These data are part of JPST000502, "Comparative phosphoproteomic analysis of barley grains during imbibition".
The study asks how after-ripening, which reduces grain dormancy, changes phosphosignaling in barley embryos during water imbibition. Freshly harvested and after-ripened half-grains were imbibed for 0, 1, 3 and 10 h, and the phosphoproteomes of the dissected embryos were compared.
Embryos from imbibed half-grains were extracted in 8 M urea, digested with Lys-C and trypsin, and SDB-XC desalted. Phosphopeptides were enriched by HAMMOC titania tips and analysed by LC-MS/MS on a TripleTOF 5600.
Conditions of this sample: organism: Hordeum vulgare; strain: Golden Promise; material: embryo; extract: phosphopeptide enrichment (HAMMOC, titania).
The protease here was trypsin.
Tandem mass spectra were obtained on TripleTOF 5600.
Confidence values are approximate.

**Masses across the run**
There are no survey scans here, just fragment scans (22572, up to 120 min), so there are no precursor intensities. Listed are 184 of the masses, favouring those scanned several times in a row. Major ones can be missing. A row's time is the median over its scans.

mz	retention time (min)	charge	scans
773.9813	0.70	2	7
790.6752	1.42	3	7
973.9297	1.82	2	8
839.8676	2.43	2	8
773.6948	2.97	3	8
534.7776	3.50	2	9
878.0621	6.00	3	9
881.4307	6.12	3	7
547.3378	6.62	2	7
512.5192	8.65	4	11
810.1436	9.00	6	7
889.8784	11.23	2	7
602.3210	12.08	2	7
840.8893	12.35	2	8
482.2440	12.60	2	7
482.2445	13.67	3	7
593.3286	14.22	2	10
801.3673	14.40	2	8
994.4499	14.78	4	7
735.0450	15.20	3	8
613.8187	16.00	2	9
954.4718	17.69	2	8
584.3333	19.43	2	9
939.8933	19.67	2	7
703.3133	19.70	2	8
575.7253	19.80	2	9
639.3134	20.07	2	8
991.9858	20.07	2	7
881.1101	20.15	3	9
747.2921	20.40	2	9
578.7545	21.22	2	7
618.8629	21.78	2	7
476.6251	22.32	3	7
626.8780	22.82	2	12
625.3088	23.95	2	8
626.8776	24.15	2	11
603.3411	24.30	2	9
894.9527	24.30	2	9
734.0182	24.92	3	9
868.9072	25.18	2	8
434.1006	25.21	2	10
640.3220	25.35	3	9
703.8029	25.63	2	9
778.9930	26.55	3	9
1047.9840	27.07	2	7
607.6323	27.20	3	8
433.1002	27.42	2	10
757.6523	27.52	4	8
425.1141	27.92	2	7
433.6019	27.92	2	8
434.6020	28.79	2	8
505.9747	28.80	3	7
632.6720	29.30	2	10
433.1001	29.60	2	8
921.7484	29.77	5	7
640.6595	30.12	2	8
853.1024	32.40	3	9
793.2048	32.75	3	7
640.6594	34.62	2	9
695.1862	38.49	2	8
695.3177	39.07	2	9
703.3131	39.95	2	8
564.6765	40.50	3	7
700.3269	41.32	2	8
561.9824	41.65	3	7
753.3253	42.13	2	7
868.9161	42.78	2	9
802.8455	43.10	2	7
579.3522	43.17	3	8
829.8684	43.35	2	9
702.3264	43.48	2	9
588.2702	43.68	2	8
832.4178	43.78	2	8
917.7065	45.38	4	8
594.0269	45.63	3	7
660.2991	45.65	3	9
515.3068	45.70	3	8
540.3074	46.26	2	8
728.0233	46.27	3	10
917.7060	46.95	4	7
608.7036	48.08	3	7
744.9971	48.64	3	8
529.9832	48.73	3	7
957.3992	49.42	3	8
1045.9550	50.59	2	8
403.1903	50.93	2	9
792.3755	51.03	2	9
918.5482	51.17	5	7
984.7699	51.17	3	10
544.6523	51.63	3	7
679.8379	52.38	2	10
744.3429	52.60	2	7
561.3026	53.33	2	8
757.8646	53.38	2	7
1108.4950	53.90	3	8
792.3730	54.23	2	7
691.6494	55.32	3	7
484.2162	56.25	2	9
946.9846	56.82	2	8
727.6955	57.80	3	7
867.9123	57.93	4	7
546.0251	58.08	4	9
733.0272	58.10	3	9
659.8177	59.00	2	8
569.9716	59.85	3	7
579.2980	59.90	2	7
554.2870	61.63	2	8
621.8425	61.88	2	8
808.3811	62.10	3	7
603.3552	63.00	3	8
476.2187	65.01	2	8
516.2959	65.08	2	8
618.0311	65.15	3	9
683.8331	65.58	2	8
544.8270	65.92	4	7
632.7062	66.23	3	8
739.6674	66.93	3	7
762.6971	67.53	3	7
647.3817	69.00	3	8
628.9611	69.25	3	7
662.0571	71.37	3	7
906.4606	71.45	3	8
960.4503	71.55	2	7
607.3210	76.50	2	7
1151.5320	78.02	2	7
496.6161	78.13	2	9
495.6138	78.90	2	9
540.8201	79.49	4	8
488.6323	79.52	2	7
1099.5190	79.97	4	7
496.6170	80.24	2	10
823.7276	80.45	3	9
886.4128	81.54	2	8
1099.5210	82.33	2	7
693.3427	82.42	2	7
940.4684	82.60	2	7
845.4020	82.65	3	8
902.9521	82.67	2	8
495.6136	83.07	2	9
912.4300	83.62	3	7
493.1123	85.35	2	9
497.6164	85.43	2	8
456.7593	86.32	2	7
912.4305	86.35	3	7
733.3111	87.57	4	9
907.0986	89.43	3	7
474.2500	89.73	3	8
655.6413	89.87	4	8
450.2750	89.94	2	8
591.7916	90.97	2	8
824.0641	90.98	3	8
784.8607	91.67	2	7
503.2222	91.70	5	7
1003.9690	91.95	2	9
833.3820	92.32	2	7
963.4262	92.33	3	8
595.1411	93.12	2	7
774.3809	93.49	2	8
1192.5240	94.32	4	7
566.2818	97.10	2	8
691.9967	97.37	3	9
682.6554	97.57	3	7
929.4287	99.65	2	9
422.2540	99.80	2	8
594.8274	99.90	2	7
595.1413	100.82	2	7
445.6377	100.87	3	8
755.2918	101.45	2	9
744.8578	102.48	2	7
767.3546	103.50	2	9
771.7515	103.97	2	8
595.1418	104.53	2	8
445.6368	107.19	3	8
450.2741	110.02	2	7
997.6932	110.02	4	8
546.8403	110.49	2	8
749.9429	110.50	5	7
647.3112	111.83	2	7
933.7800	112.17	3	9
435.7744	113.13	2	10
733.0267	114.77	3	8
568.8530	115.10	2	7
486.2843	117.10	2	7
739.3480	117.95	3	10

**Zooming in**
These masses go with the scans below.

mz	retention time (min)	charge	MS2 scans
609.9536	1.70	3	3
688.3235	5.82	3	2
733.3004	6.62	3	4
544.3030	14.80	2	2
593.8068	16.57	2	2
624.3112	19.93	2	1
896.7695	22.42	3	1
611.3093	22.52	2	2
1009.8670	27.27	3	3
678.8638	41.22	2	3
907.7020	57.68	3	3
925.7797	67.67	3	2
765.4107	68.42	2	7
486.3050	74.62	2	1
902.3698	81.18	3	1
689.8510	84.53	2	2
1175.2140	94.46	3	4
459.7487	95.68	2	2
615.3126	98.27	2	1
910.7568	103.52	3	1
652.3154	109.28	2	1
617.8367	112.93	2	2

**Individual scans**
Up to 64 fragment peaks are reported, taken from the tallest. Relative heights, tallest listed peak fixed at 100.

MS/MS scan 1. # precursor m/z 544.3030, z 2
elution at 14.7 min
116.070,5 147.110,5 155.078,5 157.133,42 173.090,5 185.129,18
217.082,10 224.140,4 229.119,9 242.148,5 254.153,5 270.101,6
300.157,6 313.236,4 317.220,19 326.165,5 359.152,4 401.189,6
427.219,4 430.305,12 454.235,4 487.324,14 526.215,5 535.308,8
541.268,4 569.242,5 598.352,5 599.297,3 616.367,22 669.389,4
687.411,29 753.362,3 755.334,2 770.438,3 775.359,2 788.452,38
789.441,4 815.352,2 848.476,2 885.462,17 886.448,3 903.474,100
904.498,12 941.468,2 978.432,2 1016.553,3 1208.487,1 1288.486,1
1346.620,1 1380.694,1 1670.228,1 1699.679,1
Labelled peaks:
147.110 → y1 +K
317.220 → y3 +GL
430.305 → y4 +L
487.324 → y5 +G
616.367 → y6 +E
687.411 → y7 +A
788.452 → y8 +T
903.474 → y9 +D
1016.553 → y10 +L
185.129 → b2 +AL
300.157 → b3 +D
598.352 → y6-H2O
669.389 → y7-H2O
770.438 → y8-H2O
885.462 → y9-H2O
886.448 → y9-NH3
454.235 → b5-H2O
157.133 → a2
535.308 → precursor-H2O++
217.082 → DT internal
229.119 → LD internal
Putative peptide: ALDTAEGLGLK
Confidence: near certain

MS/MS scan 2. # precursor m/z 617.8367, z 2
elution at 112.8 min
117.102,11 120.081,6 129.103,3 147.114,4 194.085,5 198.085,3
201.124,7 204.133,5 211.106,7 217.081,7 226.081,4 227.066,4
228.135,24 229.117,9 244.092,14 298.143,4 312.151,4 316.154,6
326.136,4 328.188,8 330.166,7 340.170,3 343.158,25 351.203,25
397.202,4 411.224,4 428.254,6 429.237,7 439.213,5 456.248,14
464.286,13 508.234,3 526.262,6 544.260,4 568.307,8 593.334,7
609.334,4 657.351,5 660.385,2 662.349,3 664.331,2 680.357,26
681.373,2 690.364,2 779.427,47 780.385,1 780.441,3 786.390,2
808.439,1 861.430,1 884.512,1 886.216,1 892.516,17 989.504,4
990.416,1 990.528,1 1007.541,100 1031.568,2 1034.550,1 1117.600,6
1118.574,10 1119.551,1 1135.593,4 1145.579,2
Labelled peaks:
147.114 → y1 +K
204.133 → y2 +G
351.203 → y3 +F
464.286 → y4 +I
593.334 → y5 +E
680.357 → y6 +S
779.427 → y7 +V
892.516 → y8 +I
1007.541 → y9 +D
1135.593 → y10 +Q
568.307 → y10++
228.135 → b2 +VQ
343.158 → b3 +D
456.248 → b4 +I
129.103 → y1-H2O
662.349 → y6-H2O
990.528 → y9-NH3
1117.600 → y10-H2O
1118.574 → y10-NH3
211.106 → b2-NH3
326.136 → b3-NH3
439.213 → b4-NH3
428.254 → a4
609.334 → precursor-NH3++
201.124 → DI-CO internal
217.081 → SE internal
229.117 → DI internal
244.092 → QD internal
328.188 → DIV internal
330.166 → SEI internal
429.237 → IVSE internal
120.081 → immonium F
Putative peptide: VQDIVSEIFGK
Confidence: near certain

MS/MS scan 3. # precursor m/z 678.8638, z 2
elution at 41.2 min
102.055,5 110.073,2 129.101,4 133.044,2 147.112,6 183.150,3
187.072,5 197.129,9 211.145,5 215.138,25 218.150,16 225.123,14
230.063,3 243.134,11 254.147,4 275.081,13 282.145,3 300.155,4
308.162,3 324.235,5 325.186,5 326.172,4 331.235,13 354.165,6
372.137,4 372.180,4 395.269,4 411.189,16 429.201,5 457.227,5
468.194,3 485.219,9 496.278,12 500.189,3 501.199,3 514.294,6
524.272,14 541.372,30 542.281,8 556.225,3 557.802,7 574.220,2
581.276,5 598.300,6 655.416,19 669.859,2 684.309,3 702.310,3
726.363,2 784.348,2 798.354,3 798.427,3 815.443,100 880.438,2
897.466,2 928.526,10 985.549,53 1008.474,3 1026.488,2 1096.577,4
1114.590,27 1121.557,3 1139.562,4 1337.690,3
Labelled peaks:
147.112 → y1 +K
218.150 → y2 +A
331.235 → y3 +I
541.372 → y5 +PI
655.416 → y6 +N
815.443 → y7 +C[+57.0215]
928.526 → y8 +I
985.549 → y9 +G
1114.590 → y10 +E
557.802 → y10++
243.134 → b2 +EL
372.180 → b3 +E
429.201 → b4 +G
542.281 → b5 +I
702.310 → b6 +C[+57.0215]
1026.488 → b9 +NPI
1139.562 → b10 +I
129.101 → y1-H2O
798.427 → y7-NH3
1096.577 → y10-H2O
225.123 → b2-H2O
354.165 → b3-H2O
411.189 → b4-H2O
524.272 → b5-H2O
684.309 → b6-H2O
798.354 → b7-H2O
1008.474 → b9-H2O
1121.557 → b10-H2O
102.055 → a1
215.138 → a2
669.859 → precursor-H2O++
183.150 → PI-CO internal
187.072 → EG internal
211.145 → PI internal
275.081 → C[+57.0215]N internal
282.145 → LEG-H2O internal
300.155 → LEG internal
325.186 → NPI internal
485.219 → IC[+57.0215]NP internal
133.044 → immonium C(cam)
Putative peptide: ELEGIC[+57.0215]NPIIAK
Confidence: toss-up
Lower-ranked matches: ELEGLC[+57.0215]NPIIAK, toss-up
These differ only by I and L, which have the same mass.

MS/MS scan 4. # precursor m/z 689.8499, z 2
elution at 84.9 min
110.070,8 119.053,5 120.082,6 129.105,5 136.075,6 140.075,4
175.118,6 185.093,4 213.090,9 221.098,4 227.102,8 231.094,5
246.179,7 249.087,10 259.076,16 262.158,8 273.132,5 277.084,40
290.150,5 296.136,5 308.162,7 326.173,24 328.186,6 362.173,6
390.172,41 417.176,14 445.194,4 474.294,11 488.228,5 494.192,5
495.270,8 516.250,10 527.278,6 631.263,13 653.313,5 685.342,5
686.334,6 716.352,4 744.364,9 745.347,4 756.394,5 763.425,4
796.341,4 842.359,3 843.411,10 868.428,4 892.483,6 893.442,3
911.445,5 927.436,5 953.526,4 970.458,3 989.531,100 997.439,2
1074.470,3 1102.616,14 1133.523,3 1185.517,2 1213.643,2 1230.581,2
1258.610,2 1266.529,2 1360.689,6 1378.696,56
Labelled peaks:
246.179 → y2 +VK
474.294 → y4 +DI
763.425 → y6 +W[+3.9949]V
892.483 → y7 +E
989.531 → y8 +P
495.270 → y8++
1102.616 → y9 +L
277.084 → b2 +M[+15.9949]E
390.172 → b3 +L
1133.523 → b9
1213.643 → y10-H2O
213.090 → b2-CH4SO
259.076 → b2-H2O
326.173 → b3-CH4SO
249.087 → a2
362.173 → a3
1378.696 → precursor
227.102 → PE internal
290.150 → W[+3.9949]V internal
328.186 → VDI internal
417.176 → PEW[+3.9949] internal
516.250 → PEW[+3.9949]V internal
Putative peptide: M[+15.9949]ELPEW[+3.9949]VDIVK
Confidence: very likely

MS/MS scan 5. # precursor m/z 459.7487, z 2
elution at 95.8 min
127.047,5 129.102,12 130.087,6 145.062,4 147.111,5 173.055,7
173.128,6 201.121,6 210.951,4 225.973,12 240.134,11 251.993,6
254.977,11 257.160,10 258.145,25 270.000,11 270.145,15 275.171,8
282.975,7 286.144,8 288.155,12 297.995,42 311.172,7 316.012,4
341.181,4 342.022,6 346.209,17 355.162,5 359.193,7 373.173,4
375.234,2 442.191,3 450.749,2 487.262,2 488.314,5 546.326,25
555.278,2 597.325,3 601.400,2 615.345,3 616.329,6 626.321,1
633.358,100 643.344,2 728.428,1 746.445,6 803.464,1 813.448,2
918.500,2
Labelled peaks:
147.111 → y1 +K
275.171 → y2 +Q
346.209 → y3 +A
546.326 → y5 +SL
633.358 → y6 +S
746.445 → y7 +L
803.464 → y8 +G
173.055 → b2 +DG
286.144 → b3 +L
373.173 → b4 +S
129.102 → y1-H2O
130.087 → y1-NH3
257.160 → y2-H2O
615.345 → y6-H2O
616.329 → y6-NH3
728.428 → y7-H2O
355.162 → b4-H2O
442.191 → b5-H2O
555.278 → b6-H2O
626.321 → b7-H2O
145.062 → a2
258.145 → a3
450.749 → precursor-H2O++
270.145 → LSS-H2O internal
288.155 → LSS internal
359.193 → SSLA internal
Putative peptide: DGLSSLAQK
Confidence: near certain

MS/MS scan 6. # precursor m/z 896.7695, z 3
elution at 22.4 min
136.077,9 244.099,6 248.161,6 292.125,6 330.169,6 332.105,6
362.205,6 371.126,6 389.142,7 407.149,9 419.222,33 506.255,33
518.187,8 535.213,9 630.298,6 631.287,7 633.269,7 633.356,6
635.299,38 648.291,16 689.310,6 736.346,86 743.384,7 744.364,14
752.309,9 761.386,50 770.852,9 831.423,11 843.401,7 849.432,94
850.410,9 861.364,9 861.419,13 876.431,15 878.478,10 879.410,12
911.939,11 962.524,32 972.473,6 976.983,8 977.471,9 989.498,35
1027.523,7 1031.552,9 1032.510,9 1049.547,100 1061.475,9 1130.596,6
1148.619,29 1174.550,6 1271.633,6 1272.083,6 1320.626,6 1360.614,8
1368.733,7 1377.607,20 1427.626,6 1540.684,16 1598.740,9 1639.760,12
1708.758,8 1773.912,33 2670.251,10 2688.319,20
Labelled peaks:
248.161 → y2 +TK
362.205 → y3 +N
419.222 → y4 +G
506.255 → y5 +S
635.299 → y6 +E
736.346 → y7 +T
849.432 → y8 +L
962.524 → y9 +L
1049.547 → y10 +S
1148.619 → y11 +V
1598.740 → y15
850.410 → y16++ +T
407.149 → b3 +QDY
535.213 → b4 +Q
648.291 → b5 +L
761.386 → b6 +I
989.498 → b8 +DI
1377.607 → b12
1540.684 → b13 +Y
1639.760 → b14 +V
831.423 → y8-H2O
1031.552 → y10-H2O
1032.510 → y10-NH3
1130.596 → y11-H2O
1271.633 → y23-H2O++
1272.083 → y23-NH3++
389.142 → b3-H2O
518.187 → b4-NH3
630.298 → b5-H2O
743.384 → b6-H2O
744.364 → b6-NH3
972.473 → b8-NH3
1360.614 → b12-NH3
1708.758 → b15-H2O
136.077 → immonium Y
Putative peptide: QDYQLIDITDDGYVSLLTESGNTK
Confidence: near certain

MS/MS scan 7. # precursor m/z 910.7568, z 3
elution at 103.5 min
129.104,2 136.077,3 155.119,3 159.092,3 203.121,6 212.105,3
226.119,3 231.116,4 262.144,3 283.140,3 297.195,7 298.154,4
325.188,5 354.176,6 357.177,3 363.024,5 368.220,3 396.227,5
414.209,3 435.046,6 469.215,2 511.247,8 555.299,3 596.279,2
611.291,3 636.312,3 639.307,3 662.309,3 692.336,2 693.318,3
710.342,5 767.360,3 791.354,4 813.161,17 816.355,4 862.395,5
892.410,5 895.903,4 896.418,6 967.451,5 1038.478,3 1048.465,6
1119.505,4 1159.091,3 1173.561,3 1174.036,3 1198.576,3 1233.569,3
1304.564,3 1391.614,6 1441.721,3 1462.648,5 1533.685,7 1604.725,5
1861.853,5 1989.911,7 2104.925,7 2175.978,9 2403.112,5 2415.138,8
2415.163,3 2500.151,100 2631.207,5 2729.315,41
Labelled peaks:
262.144 → y2 +DK
662.309 → y5 +RDE
791.354 → y6 +E
862.395 → y7 +A
1048.465 → y8 +W
1119.505 → y9 +A
1233.569 → y10 +N
1304.564 → y11 +A
1391.614 → y12 +S
1462.648 → y13 +A
1533.685 → y14 +A
767.360 → y14++
1604.725 → y15 +A
895.903 → y16++ +W
1861.853 → y17 +A
1989.911 → y18 +Q
2104.925 → y19 +D
2175.978 → y20 +A
1173.561 → y22++ +GL
2403.112 → y23 +G
2500.151 → y24 +P
2631.207 → y25 +M
231.116 → b2 +VM
555.299 → b6
129.104 → y1-H2O
203.121 → a2
212.105 → PGG internal
325.188 → PGGL internal
357.177 → GLAD internal
396.227 → PGGLA internal
159.092 → immonium W
Putative peptide: VMPGGLADQAWAAASANAWAERDEDK
Confidence: near certain

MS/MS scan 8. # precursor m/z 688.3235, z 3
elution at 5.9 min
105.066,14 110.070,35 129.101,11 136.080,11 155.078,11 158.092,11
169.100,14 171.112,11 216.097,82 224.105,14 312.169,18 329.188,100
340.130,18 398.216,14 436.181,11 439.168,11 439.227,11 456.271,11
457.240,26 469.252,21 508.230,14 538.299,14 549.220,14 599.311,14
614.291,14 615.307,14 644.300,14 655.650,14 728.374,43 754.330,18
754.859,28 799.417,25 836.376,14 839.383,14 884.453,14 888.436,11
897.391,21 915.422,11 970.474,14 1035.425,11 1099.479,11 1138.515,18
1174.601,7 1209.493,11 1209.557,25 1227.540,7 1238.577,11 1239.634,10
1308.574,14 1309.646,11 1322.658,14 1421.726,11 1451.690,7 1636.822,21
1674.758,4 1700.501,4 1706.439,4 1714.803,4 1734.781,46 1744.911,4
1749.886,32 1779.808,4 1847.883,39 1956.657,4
Labelled peaks:
897.391 → y9
754.330 → y15++
839.383 → y17++ +AV
1847.883 → y19 +LG
216.097 → b2 +SQ
329.188 → b3 +L
457.240 → b5 +GA
1734.781 → b18
158.092 → y1-NH3
312.169 → y3-NH3
398.216 → y4-H3PO4
469.252 → y5-H3PO4
549.220 → y5-H2O
728.374 → y8-H3PO4
799.417 → y9-H3PO4
1138.515 → y12-H3PO4
1209.557 → y13-H3PO4
1322.658 → y14-H3PO4
1749.886 → y19-H3PO4
915.422 → y19-H2O++
439.227 → b5-H2O
538.299 → b6-H2O
1636.822 → b18-H3PO4
171.112 → LG internal
110.070 → immonium H
Putative peptide: SQLGAVSLASDHASATAS[+79.9663]PGR
Confidence: near certain

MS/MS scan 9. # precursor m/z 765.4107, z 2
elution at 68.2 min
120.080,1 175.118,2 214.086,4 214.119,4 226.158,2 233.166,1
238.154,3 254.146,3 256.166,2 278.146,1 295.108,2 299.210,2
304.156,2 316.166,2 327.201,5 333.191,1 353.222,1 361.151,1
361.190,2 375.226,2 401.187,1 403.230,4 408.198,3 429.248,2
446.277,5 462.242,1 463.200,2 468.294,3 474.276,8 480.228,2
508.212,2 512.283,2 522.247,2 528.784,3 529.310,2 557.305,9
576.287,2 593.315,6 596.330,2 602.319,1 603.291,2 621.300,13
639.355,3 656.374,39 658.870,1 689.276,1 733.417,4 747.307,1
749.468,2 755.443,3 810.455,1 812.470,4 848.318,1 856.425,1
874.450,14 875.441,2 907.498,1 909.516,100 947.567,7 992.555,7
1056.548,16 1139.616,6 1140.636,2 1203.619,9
Labelled peaks:
175.118 → y1 +R
304.156 → y2 +E
403.230 → y3 +V
656.374 → y6 +PGV
755.443 → y7 +V
812.470 → y8 +G
909.516 → y9 +P
1056.548 → y10 +M[+15.9949]
528.784 → y10++
1203.619 → y11 +F
602.319 → y11++
214.119 → b3 +GGV
327.201 → b4 +L
474.276 → b5 +F
621.300 → b6 +M[+15.9949]
874.450 → b9 +PGV
639.355 → y6-NH3
992.555 → y10-CH4SO
1139.616 → y11-CH4SO
593.315 → y11-H2O++
557.305 → b6-CH4SO
603.291 → b6-H2O
810.455 → b9-CH4SO
856.425 → b9-H2O
907.498 → b10-CH4SO
299.210 → a4
446.277 → a5
733.417 → precursor-CH4SO++
256.166 → GVV internal
401.187 → M[+15.9949]PGV internal
408.198 → LFM[+15.9949] internal
120.080 → immonium F
Putative peptide: GGVLFM[+15.9949]PGVPGVVER
Confidence: near certain

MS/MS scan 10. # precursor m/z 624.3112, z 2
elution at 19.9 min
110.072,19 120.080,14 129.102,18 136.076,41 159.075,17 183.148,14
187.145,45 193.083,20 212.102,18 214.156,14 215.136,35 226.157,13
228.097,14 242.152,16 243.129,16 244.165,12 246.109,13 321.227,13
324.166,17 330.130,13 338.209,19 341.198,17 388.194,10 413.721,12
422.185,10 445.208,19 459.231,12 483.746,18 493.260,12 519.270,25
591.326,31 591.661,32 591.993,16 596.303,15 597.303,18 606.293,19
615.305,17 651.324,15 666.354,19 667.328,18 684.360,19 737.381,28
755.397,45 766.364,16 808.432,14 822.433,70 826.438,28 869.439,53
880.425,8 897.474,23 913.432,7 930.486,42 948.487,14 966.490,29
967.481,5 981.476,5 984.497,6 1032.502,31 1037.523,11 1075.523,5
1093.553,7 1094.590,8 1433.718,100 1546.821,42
Labelled peaks:
193.083 → y2 +SS
422.185 → y5 +ASA
242.152 → b2 +QL
684.360 → b6
755.397 → b7 +A
826.438 → b8 +A
897.474 → b9 +A
984.497 → b10 +S
246.109 → y3-H2O
338.209 → b3-NH3
596.303 → b5-NH3
666.354 → b6-H2O
667.328 → b6-NH3
737.381 → b7-H2O
808.432 → b8-H2O
966.490 → b10-H2O
967.481 → b10-NH3
1037.523 → b11-H2O
214.156 → a2
615.305 → precursor-H2O++
330.130 → EEA internal
Putative peptide: QLLEEAAAASASS
Confidence: near certain

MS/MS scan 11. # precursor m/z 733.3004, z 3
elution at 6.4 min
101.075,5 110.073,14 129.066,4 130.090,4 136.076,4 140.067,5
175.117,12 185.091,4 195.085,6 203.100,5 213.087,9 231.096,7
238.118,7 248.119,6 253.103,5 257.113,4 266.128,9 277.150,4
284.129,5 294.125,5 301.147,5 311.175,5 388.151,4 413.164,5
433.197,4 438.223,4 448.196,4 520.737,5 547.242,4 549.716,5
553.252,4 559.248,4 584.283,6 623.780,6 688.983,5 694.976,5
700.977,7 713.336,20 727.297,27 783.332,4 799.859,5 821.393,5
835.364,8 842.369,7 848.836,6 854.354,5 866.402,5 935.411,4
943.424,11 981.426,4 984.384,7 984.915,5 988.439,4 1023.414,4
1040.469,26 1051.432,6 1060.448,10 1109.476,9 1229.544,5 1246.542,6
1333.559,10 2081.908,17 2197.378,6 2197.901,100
Labelled peaks:
175.117 → y1 +R
584.283 → y4 +FFD
713.336 → y5 +E
842.369 → y6 +E
943.424 → y7 +T
1040.469 → y8 +P
520.737 → y8++
848.836 → y14++
984.384 → y17++ +AEA
231.096 → b2 +ET
854.354 → b9
1109.476 → y9-H3PO4
1246.542 → y10-H3PO4
623.780 → y10-H3PO4++
1333.559 → y11-H3PO4
799.859 → y14-H3PO4++
835.364 → y15-H3PO4++
935.411 → y17-H3PO4++
213.087 → b2-H2O
284.129 → b3-H2O
413.164 → b4-H2O
1060.448 → b11-H3PO4
203.100 → a2
727.297 → precursor-H2O+++
129.066 → AG internal
195.085 → GH internal
110.073 → immonium H
Putative peptide: ETAEAGHASHS[+79.9663]PTEEFFDR
Confidence: near certain

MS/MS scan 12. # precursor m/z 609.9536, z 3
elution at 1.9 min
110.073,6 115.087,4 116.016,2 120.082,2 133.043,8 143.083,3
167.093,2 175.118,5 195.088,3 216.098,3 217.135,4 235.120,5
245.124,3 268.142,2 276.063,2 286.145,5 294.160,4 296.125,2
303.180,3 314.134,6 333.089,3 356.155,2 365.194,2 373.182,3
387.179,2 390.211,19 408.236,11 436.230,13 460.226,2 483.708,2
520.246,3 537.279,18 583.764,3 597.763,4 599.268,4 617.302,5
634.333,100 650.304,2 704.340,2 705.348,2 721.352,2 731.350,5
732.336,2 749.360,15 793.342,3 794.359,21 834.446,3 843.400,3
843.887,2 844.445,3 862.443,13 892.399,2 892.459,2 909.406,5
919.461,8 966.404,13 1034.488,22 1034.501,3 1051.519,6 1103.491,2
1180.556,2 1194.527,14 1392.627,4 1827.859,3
Labelled peaks:
175.118 → y1 +R
303.180 → y2 +Q
390.211 → y3 +S
537.279 → y4 +F
634.333 → y5 +P
794.359 → y6 +C[+57.0215]
909.406 → y7 +D
966.404 → y8 +G
483.708 → y8++
1180.556 → y10 +TL
1392.627 → y12 +PD
843.400 → y15++ +VGH
143.083 → b2 +AA
436.230 → b5 +VGH
749.360 → b8 +PDT
862.443 → b9 +L
919.461 → b10 +G
460.226 → b10++
1034.488 → b11 +D
1194.527 → b12 +C[+57.0215]
597.763 → b12++
373.182 → y3-NH3
520.246 → y4-NH3
617.302 → y5-NH3
731.350 → b8-H2O
844.445 → b9-H2O
115.087 → a2
408.236 → a5
834.446 → a9
1827.859 → precursor
167.093 → GH-CO internal
195.088 → GH internal
216.098 → SQ internal
235.120 → HP internal
276.063 → DC[+57.0215] internal
296.125 → PDT-H2O internal
314.134 → PDT internal
333.089 → GDC[+57.0215] internal
365.194 → AVGH internal
599.268 → PDTLGD internal
110.073 → immonium H
120.082 → immonium F
133.043 → immonium C(cam)
Putative peptide: AAVGHPDTLGDC[+57.0215]PFSQR
Confidence: near certain

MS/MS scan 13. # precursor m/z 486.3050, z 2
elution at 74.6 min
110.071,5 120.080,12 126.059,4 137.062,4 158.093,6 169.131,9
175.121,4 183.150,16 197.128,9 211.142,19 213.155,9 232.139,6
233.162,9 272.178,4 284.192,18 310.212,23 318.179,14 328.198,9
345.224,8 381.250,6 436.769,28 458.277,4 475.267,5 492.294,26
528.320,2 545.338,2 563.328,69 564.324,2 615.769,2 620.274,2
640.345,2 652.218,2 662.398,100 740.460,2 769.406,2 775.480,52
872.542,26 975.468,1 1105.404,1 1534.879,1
Labelled peaks:
175.121 → y1 +R
232.139 → y2 +G
345.224 → y3 +I
492.294 → y4 +F
563.328 → y5 +A
662.398 → y6 +V
775.480 → y7 +L
872.542 → y8 +P
436.769 → y8++
197.128 → b2 +VP
310.212 → b3 +L
740.460 → b7
158.093 → y1-NH3
328.198 → y3-NH3
475.267 → y4-NH3
169.131 → a2
183.150 → PL-CO internal
211.142 → PL internal
318.179 → VAF internal
381.250 → PLVA internal
528.320 → PLVAF internal
120.080 → immonium F
Putative peptide: VPLVAFIGR
Confidence: near certain

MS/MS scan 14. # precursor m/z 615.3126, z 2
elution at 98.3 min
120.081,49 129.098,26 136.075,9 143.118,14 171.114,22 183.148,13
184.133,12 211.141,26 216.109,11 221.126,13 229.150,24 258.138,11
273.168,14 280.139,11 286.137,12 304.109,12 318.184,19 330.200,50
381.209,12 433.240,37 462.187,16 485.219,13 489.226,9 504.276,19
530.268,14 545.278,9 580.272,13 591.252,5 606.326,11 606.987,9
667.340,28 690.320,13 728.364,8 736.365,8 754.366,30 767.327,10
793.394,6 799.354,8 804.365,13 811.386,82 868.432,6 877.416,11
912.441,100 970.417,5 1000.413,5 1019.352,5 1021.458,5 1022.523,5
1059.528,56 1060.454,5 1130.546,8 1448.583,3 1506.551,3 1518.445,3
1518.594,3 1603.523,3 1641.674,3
Labelled peaks:
433.240 → y4
504.276 → y5 +A
667.340 → y6 +Y
754.366 → y7 +S
811.386 → y8 +G
912.441 → y9 +T
1059.528 → y10 +F
530.268 → y10++
1130.546 → y11 +A
171.114 → b2 +VA
318.184 → b3 +F
736.365 → y7-H2O
793.394 → y8-H2O
545.278 → b6-H2O
143.118 → a2
120.081 → immonium F
136.075 → immonium Y
Putative peptide: VAFTGSYATGQK
Confidence: near certain

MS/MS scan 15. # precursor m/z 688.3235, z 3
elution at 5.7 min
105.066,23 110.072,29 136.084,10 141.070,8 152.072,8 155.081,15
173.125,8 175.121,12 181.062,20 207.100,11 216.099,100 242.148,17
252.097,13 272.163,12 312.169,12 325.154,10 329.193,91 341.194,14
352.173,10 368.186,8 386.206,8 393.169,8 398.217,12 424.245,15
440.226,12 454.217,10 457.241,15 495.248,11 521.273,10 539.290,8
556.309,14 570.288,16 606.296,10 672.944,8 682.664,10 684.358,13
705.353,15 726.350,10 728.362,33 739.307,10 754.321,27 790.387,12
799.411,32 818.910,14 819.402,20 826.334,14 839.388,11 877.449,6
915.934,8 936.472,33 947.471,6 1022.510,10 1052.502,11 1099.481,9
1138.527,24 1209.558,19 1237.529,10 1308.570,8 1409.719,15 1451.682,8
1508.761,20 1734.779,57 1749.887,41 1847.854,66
The same precursor as scan 8 and at about the same time. Recurring here: scan 8's b2, b5, b18, y15++, y17++ and y19.
Labelled peaks:
175.121 → y1 +R
329.193 → y3 +PG
739.307 → y7
826.334 → y8 +S
754.321 → y15++
839.388 → y17++ +AV
1847.854 → y19 +LG
216.099 → b2 +SQ
386.206 → b4 +LG
457.241 → b5 +A
556.309 → b6 +V
1734.779 → b18
312.169 → y3-NH3
398.217 → y4-H3PO4
728.362 → y8-H3PO4
799.411 → y9-H3PO4
936.472 → y10-H3PO4
1138.527 → y12-H3PO4
1209.558 → y13-H3PO4
705.353 → y15-H3PO4++
1508.761 → y16-H3PO4
790.387 → y17-H3PO4++
1749.887 → y19-H3PO4
915.934 → y19-NH3++
368.186 → b4-H2O
539.290 → b6-NH3
818.910 → b18-H3PO4++
155.081 → PG internal
242.148 → QL internal
110.072 → immonium H
Putative peptide: SQLGAVSLASDHASATAS[+79.9663]PGR
Confidence: very likely
Lower-ranked matches: SQLGAVSLASDHASAT[+79.9663]ASPGR, long shot
Same sequence; the site is what is uncertain.

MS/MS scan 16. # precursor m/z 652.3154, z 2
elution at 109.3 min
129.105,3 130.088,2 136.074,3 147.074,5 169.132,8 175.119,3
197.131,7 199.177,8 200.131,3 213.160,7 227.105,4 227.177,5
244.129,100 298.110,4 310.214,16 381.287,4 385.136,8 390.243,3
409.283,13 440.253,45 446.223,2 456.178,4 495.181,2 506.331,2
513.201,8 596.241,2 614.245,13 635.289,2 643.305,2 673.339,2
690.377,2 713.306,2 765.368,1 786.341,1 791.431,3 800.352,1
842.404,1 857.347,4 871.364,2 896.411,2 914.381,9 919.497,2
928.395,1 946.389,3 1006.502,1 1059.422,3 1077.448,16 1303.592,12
Labelled peaks:
298.110 → y2 +C[+47.9847]K
385.136 → y3 +S
456.178 → y4 +A
513.201 → y5 +G
614.245 → y6 +T
713.306 → y7 +V
800.352 → y8 +S
914.381 → y10 +GG
1077.448 → y11 +Y
227.177 → b2 +II
390.243 → b3 +Y
690.377 → b7
791.431 → b8 +T
919.497 → b10 +GA
1006.502 → b11 +S
130.088 → y1-NH3
495.181 → y5-H2O
596.241 → y6-H2O
1059.422 → y11-H2O
199.177 → a2
643.305 → precursor-H2O++
244.129 → GSV internal
136.074 → immonium Y
Putative peptide: IIYGGSVTGASC[+47.9847]K
Confidence: very likely

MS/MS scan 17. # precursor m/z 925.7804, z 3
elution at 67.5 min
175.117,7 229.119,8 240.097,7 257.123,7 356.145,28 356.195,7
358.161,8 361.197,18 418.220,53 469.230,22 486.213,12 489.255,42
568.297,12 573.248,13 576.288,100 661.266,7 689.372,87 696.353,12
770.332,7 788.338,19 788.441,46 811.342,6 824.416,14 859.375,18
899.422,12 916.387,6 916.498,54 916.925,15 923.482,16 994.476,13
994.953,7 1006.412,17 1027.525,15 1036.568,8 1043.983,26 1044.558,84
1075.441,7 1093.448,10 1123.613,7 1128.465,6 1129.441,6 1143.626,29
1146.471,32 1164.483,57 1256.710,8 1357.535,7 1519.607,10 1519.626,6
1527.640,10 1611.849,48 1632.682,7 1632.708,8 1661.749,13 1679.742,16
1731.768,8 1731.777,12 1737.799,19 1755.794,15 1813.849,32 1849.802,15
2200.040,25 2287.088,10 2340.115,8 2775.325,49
Labelled peaks:
175.117 → y1 +R
361.197 → y2 +W
418.220 → y3 +G
489.255 → y4 +A
576.288 → y5 +S
689.372 → y6 +L
788.441 → y7 +V
916.498 → y8 +Q
1044.558 → y9 +Q
1143.626 → y10 +V
1256.710 → y11 +L
1611.849 → y14 +PEE
229.119 → b2 +DL
358.161 → b3 +E
486.213 → b4 +Q
573.248 → b5 +S
788.338 → b7 +SQ
859.375 → b8 +A
1006.412 → b9 +M[+15.9949]
1093.448 → b10 +S
1164.483 → b11 +A
1519.626 → b14 +PEE
1632.708 → b15 +L
1731.777 → b16 +V
2200.040 → b20
2287.088 → b21 +S
1027.525 → y9-NH3
770.332 → b7-H2O
1075.441 → b10-H2O
1146.471 → b11-H2O
2340.115 → b22-H2O
2775.325 → precursor
257.123 → QQ internal
356.145 → PEE internal
356.195 → VQQ internal
469.230 → PEEL internal
568.297 → PEELV internal
696.353 → PEELVQ internal
Putative peptide: DLEQSSQAM[+15.9949]SAPEELVQQVLSAGWR
Confidence: near certain

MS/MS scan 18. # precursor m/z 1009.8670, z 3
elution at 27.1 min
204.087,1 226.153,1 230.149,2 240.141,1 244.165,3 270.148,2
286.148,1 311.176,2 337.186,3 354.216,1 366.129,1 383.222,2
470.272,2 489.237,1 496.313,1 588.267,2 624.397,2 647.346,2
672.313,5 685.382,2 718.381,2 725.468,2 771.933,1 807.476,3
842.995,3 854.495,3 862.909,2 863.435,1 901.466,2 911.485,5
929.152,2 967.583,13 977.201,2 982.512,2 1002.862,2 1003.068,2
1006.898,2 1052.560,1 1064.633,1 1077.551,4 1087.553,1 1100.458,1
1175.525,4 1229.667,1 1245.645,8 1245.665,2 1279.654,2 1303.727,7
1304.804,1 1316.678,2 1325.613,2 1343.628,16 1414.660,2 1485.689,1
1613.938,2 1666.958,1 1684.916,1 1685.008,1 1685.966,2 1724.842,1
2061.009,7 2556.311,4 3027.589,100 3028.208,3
Labelled peaks:
244.165 → y2 +PK
685.382 → y6
911.485 → y8 +PE
1175.525 → y10 +PS[+79.9663]
588.267 → y10++
1343.628 → y12 +PA
672.313 → y12++
1414.660 → y13 +A
1485.689 → y14 +A
1724.842 → y17 +PAA
862.909 → y17++
2061.009 → y21
1087.553 → y22++ +L
2556.311 → y26
929.152 → y28+++ +TK
854.495 → b8
967.583 → b9 +L
1064.633 → b10 +P
1613.938 → b17
807.476 → b17++
842.995 → b18++ +A
1279.654 → b26++
226.153 → y2-H2O
1077.551 → y10-H3PO4
1245.645 → y12-H3PO4
1325.613 → y12-H2O
1316.678 → y13-H3PO4
1229.667 → y26-H3PO4++
1666.958 → b18-H2O
977.201 → precursor-H3PO4+++
3027.589 → precursor
337.186 → PPAA internal
496.313 → PATLL internal
Putative peptide: LETKPATLLPPAAPAAAAPAPS[+79.9663]PESKPEPK
Confidence: very likely

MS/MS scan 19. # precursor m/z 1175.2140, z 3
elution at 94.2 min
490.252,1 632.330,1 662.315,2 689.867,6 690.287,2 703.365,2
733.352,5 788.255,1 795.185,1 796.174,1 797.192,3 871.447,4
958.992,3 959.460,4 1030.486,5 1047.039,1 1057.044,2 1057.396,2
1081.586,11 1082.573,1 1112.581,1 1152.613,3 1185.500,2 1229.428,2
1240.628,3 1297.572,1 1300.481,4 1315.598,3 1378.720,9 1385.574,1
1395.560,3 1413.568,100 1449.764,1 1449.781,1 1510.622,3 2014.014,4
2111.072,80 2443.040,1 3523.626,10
Labelled peaks:
490.252 → y4
632.330 → y6 +AA
703.365 → y7 +A
871.447 → y9 +PA
1081.586 → y11 +PL
1152.613 → y12 +A
1378.720 → y14 +PE
689.867 → y14++
1449.764 → y15 +A
958.992 → y20++
2014.014 → y21 +P
2111.072 → y22 +P
1112.581 → y23++ +L
788.255 → b7
1057.396 → b10 +PTA
1229.428 → b12 +GD
1300.481 → b13 +A
1413.568 → b14 +L
1510.622 → b15 +P
2443.040 → b25
1047.039 → y22-H2O++
690.287 → b7-H3PO4
1315.598 → b14-H3PO4
1395.560 → b14-H2O
1385.574 → a14
3523.626 → precursor
Putative peptide: [+42.0106]-ADPAHSS[+79.9663]PTAGDALPPPPASDAPEAPLPAAAADLDK
Confidence: likely
Lower-ranked matches: [+42.0106]-ADPAHS[+79.9663]SPTAGDALPPPPASDAPEAPLPAAAADLDK, long shot
Same sequence; the site is what is uncertain.

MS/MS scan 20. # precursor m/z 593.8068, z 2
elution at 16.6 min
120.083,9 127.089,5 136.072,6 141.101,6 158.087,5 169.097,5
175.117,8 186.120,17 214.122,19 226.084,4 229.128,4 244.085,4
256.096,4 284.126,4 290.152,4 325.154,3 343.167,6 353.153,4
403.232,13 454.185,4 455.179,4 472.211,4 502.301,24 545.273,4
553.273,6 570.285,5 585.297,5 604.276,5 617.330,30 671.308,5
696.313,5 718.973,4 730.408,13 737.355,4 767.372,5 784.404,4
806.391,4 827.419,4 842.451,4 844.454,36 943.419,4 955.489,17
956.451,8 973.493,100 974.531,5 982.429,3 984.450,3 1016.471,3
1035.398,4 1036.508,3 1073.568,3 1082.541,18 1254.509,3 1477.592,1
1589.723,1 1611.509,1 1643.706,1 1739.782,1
Labelled peaks:
175.117 → y1 +R
403.232 → y3 +ID
502.301 → y4 +V
617.330 → y5 +D
730.408 → y6 +L
844.454 → y7 +N
973.493 → y8 +E
214.122 → b2 +NV
343.167 → b3 +E
570.285 → b5 +NL
827.419 → y7-NH3
955.489 → y8-H2O
956.451 → y8-NH3
325.154 → b3-H2O
767.372 → b7-NH3
186.120 → a2
585.297 → precursor-NH3++
Putative peptide: NVENLDVIDR
Confidence: near certain

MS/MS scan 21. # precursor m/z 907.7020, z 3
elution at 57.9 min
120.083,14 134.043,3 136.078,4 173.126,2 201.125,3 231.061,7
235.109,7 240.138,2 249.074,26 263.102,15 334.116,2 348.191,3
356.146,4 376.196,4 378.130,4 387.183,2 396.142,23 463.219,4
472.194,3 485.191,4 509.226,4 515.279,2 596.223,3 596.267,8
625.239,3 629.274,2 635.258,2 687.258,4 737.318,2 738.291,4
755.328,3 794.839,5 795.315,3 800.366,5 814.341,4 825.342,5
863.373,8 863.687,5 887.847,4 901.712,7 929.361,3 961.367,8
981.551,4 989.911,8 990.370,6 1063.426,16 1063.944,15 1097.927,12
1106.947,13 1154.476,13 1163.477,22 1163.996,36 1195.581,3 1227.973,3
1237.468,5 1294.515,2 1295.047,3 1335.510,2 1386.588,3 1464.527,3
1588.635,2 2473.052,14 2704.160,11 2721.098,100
Labelled peaks:
134.043 → y1 +D
249.074 → y2 +D
396.142 → y3 +F
509.226 → y4 +L
596.267 → y5 +S
1335.510 → y12
1464.527 → y13 +E
387.183 → b6++
629.274 → b10++
1386.588 → b11 +E
737.318 → b12++ +S
1588.635 → b13 +D
794.839 → b13++
887.847 → b15++ +GE
961.367 → b16++ +M[+15.9949]
1063.426 → b18++ +GF
1106.947 → b19++ +S
1163.477 → b20++ +L
2473.052 → b21 +F
1294.515 → b22++ +D
231.061 → y2-H2O
378.130 → y3-H2O
929.361 → y8-H2O
814.341 → b14-H2O++
1097.927 → b19-H2O++
1154.476 → b20-H2O++
901.712 → precursor-H2O+++
2721.098 → precursor
201.125 → SL internal
235.109 → FS internal
263.102 → FD internal
348.191 → FSL internal
356.146 → EEP internal
463.219 → SLFD internal
485.191 → EEPE internal
515.279 → EEKK internal
120.083 → immonium F
Putative peptide: EEEKKEEPEEESDGEM[+15.9949]GFSLFDD
Confidence: near certain

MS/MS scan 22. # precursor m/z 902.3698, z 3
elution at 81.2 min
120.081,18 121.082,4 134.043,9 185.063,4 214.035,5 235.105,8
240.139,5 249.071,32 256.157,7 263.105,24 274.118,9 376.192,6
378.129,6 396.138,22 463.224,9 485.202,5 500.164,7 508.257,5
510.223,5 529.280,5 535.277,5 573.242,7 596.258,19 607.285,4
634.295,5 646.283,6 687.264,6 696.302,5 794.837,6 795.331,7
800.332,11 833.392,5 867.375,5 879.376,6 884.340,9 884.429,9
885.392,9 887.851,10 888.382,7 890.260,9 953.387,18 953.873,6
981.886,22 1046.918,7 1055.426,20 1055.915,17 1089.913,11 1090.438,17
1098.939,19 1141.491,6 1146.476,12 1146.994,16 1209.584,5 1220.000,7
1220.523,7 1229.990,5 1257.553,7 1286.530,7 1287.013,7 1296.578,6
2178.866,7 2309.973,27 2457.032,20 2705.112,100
Compared with scan 21, the neutral mass is about 16.00 Da lighter. Recurring here: that scan's b13++, b15++, y1, y2, y3 and y5. Shifted by that mass, divided by the ion's charge: that scan's b16++ to 953.387, b18++ to 1055.426, b19++ to 1098.939, b21 to 2457.032, b22++ to 1286.530.
Labelled peaks:
134.043 → y1 +D
249.071 → y2 +D
396.138 → y3 +F
596.258 → y5 +SL
800.332 → y7 +GF
1257.553 → b10
794.837 → b13++ +ESD
887.851 → b15++ +GE
953.387 → b16++ +M
981.886 → b17++ +G
1055.426 → b18++ +F
1098.939 → b19++ +S
2309.973 → b20 +L
2457.032 → b21 +F
1286.530 → b22++ +D
378.129 → y3-H2O
885.392 → b7-NH3
1046.918 → b18-NH3++
2178.866 → b19-H2O
1090.438 → b19-NH3++
1146.476 → b20-H2O++
1220.000 → b21-H2O++
1220.523 → b21-NH3++
263.105 → FD internal
120.081 → immonium F
121.082 → immonium F iso1
Putative peptide: EEEKKEEPEEESDGEMGFSLFDD
Confidence: very likely

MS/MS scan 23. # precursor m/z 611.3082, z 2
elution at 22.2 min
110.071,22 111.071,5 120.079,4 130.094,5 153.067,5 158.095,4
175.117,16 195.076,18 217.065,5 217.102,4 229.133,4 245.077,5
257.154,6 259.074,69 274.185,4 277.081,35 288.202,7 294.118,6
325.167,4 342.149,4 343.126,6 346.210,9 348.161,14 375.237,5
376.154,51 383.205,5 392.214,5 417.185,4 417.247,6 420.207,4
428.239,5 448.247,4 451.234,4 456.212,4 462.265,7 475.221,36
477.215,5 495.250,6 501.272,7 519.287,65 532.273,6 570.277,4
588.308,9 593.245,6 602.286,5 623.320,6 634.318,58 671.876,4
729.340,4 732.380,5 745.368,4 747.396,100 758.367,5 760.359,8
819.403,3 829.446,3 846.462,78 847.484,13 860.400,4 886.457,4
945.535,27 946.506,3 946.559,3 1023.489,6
Labelled peaks:
175.117 → y1 +R
274.185 → y2 +V
375.237 → y3 +T
462.265 → y4 +S
519.287 → y5 +G
634.318 → y6 +D
747.396 → y7 +L
846.462 → y8 +V
945.535 → y9 +V
277.081 → b2 +[+42.0106]-SM[+15.9949]
376.154 → b3 +V
475.221 → b4 +V
588.308 → b5 +L
760.359 → b7 +DG
158.095 → y1-NH3
501.272 → y5-H2O
829.446 → y8-NH3
259.074 → b2-H2O
348.161 → a3
Putative peptide: [+42.0106]-SM[+15.9949]VVLDGSTVR
Confidence: near certain

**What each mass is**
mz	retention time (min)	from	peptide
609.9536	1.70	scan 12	AAVGHPDTLGDC[+57.0215]PFSQR
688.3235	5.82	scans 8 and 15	SQLGAVSLASDHASATAS[+79.9663]PGR
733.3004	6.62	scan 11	ETAEAGHASHS[+79.9663]PTEEFFDR
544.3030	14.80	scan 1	ALDTAEGLGLK
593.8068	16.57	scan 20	NVENLDVIDR
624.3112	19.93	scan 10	QLLEEAAAASASS
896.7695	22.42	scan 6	QDYQLIDITDDGYVSLLTESGNTK
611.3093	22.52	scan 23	[+42.0106]-SM[+15.9949]VVLDGSTVR
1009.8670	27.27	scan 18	LETKPATLLPPAAPAAAAPAPS[+79.9663]PESKPEPK
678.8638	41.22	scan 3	ELEGIC[+57.0215]NPIIAK (I or L uncertain)
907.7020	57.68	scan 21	EEEKKEEPEEESDGEM[+15.9949]GFSLFDD
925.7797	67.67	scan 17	DLEQSSQAM[+15.9949]SAPEELVQQVLSAGWR
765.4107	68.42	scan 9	GGVLFM[+15.9949]PGVPGVVER
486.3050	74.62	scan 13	VPLVAFIGR
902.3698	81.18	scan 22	EEEKKEEPEEESDGEMGFSLFDD
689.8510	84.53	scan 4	M[+15.9949]ELPEW[+3.9949]VDIVK
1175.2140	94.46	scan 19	[+42.0106]-ADPAHSS[+79.9663]PTAGDALPPPPASDAPEAPLPAAAADLDK (site uncertain)
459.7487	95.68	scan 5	DGLSSLAQK
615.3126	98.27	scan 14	VAFTGSYATGQK
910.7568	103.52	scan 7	VMPGGLADQAWAAASANAWAERDEDK
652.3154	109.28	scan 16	IIYGGSVTGASC[+47.9847]K
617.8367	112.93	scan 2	VQDIVSEIFGK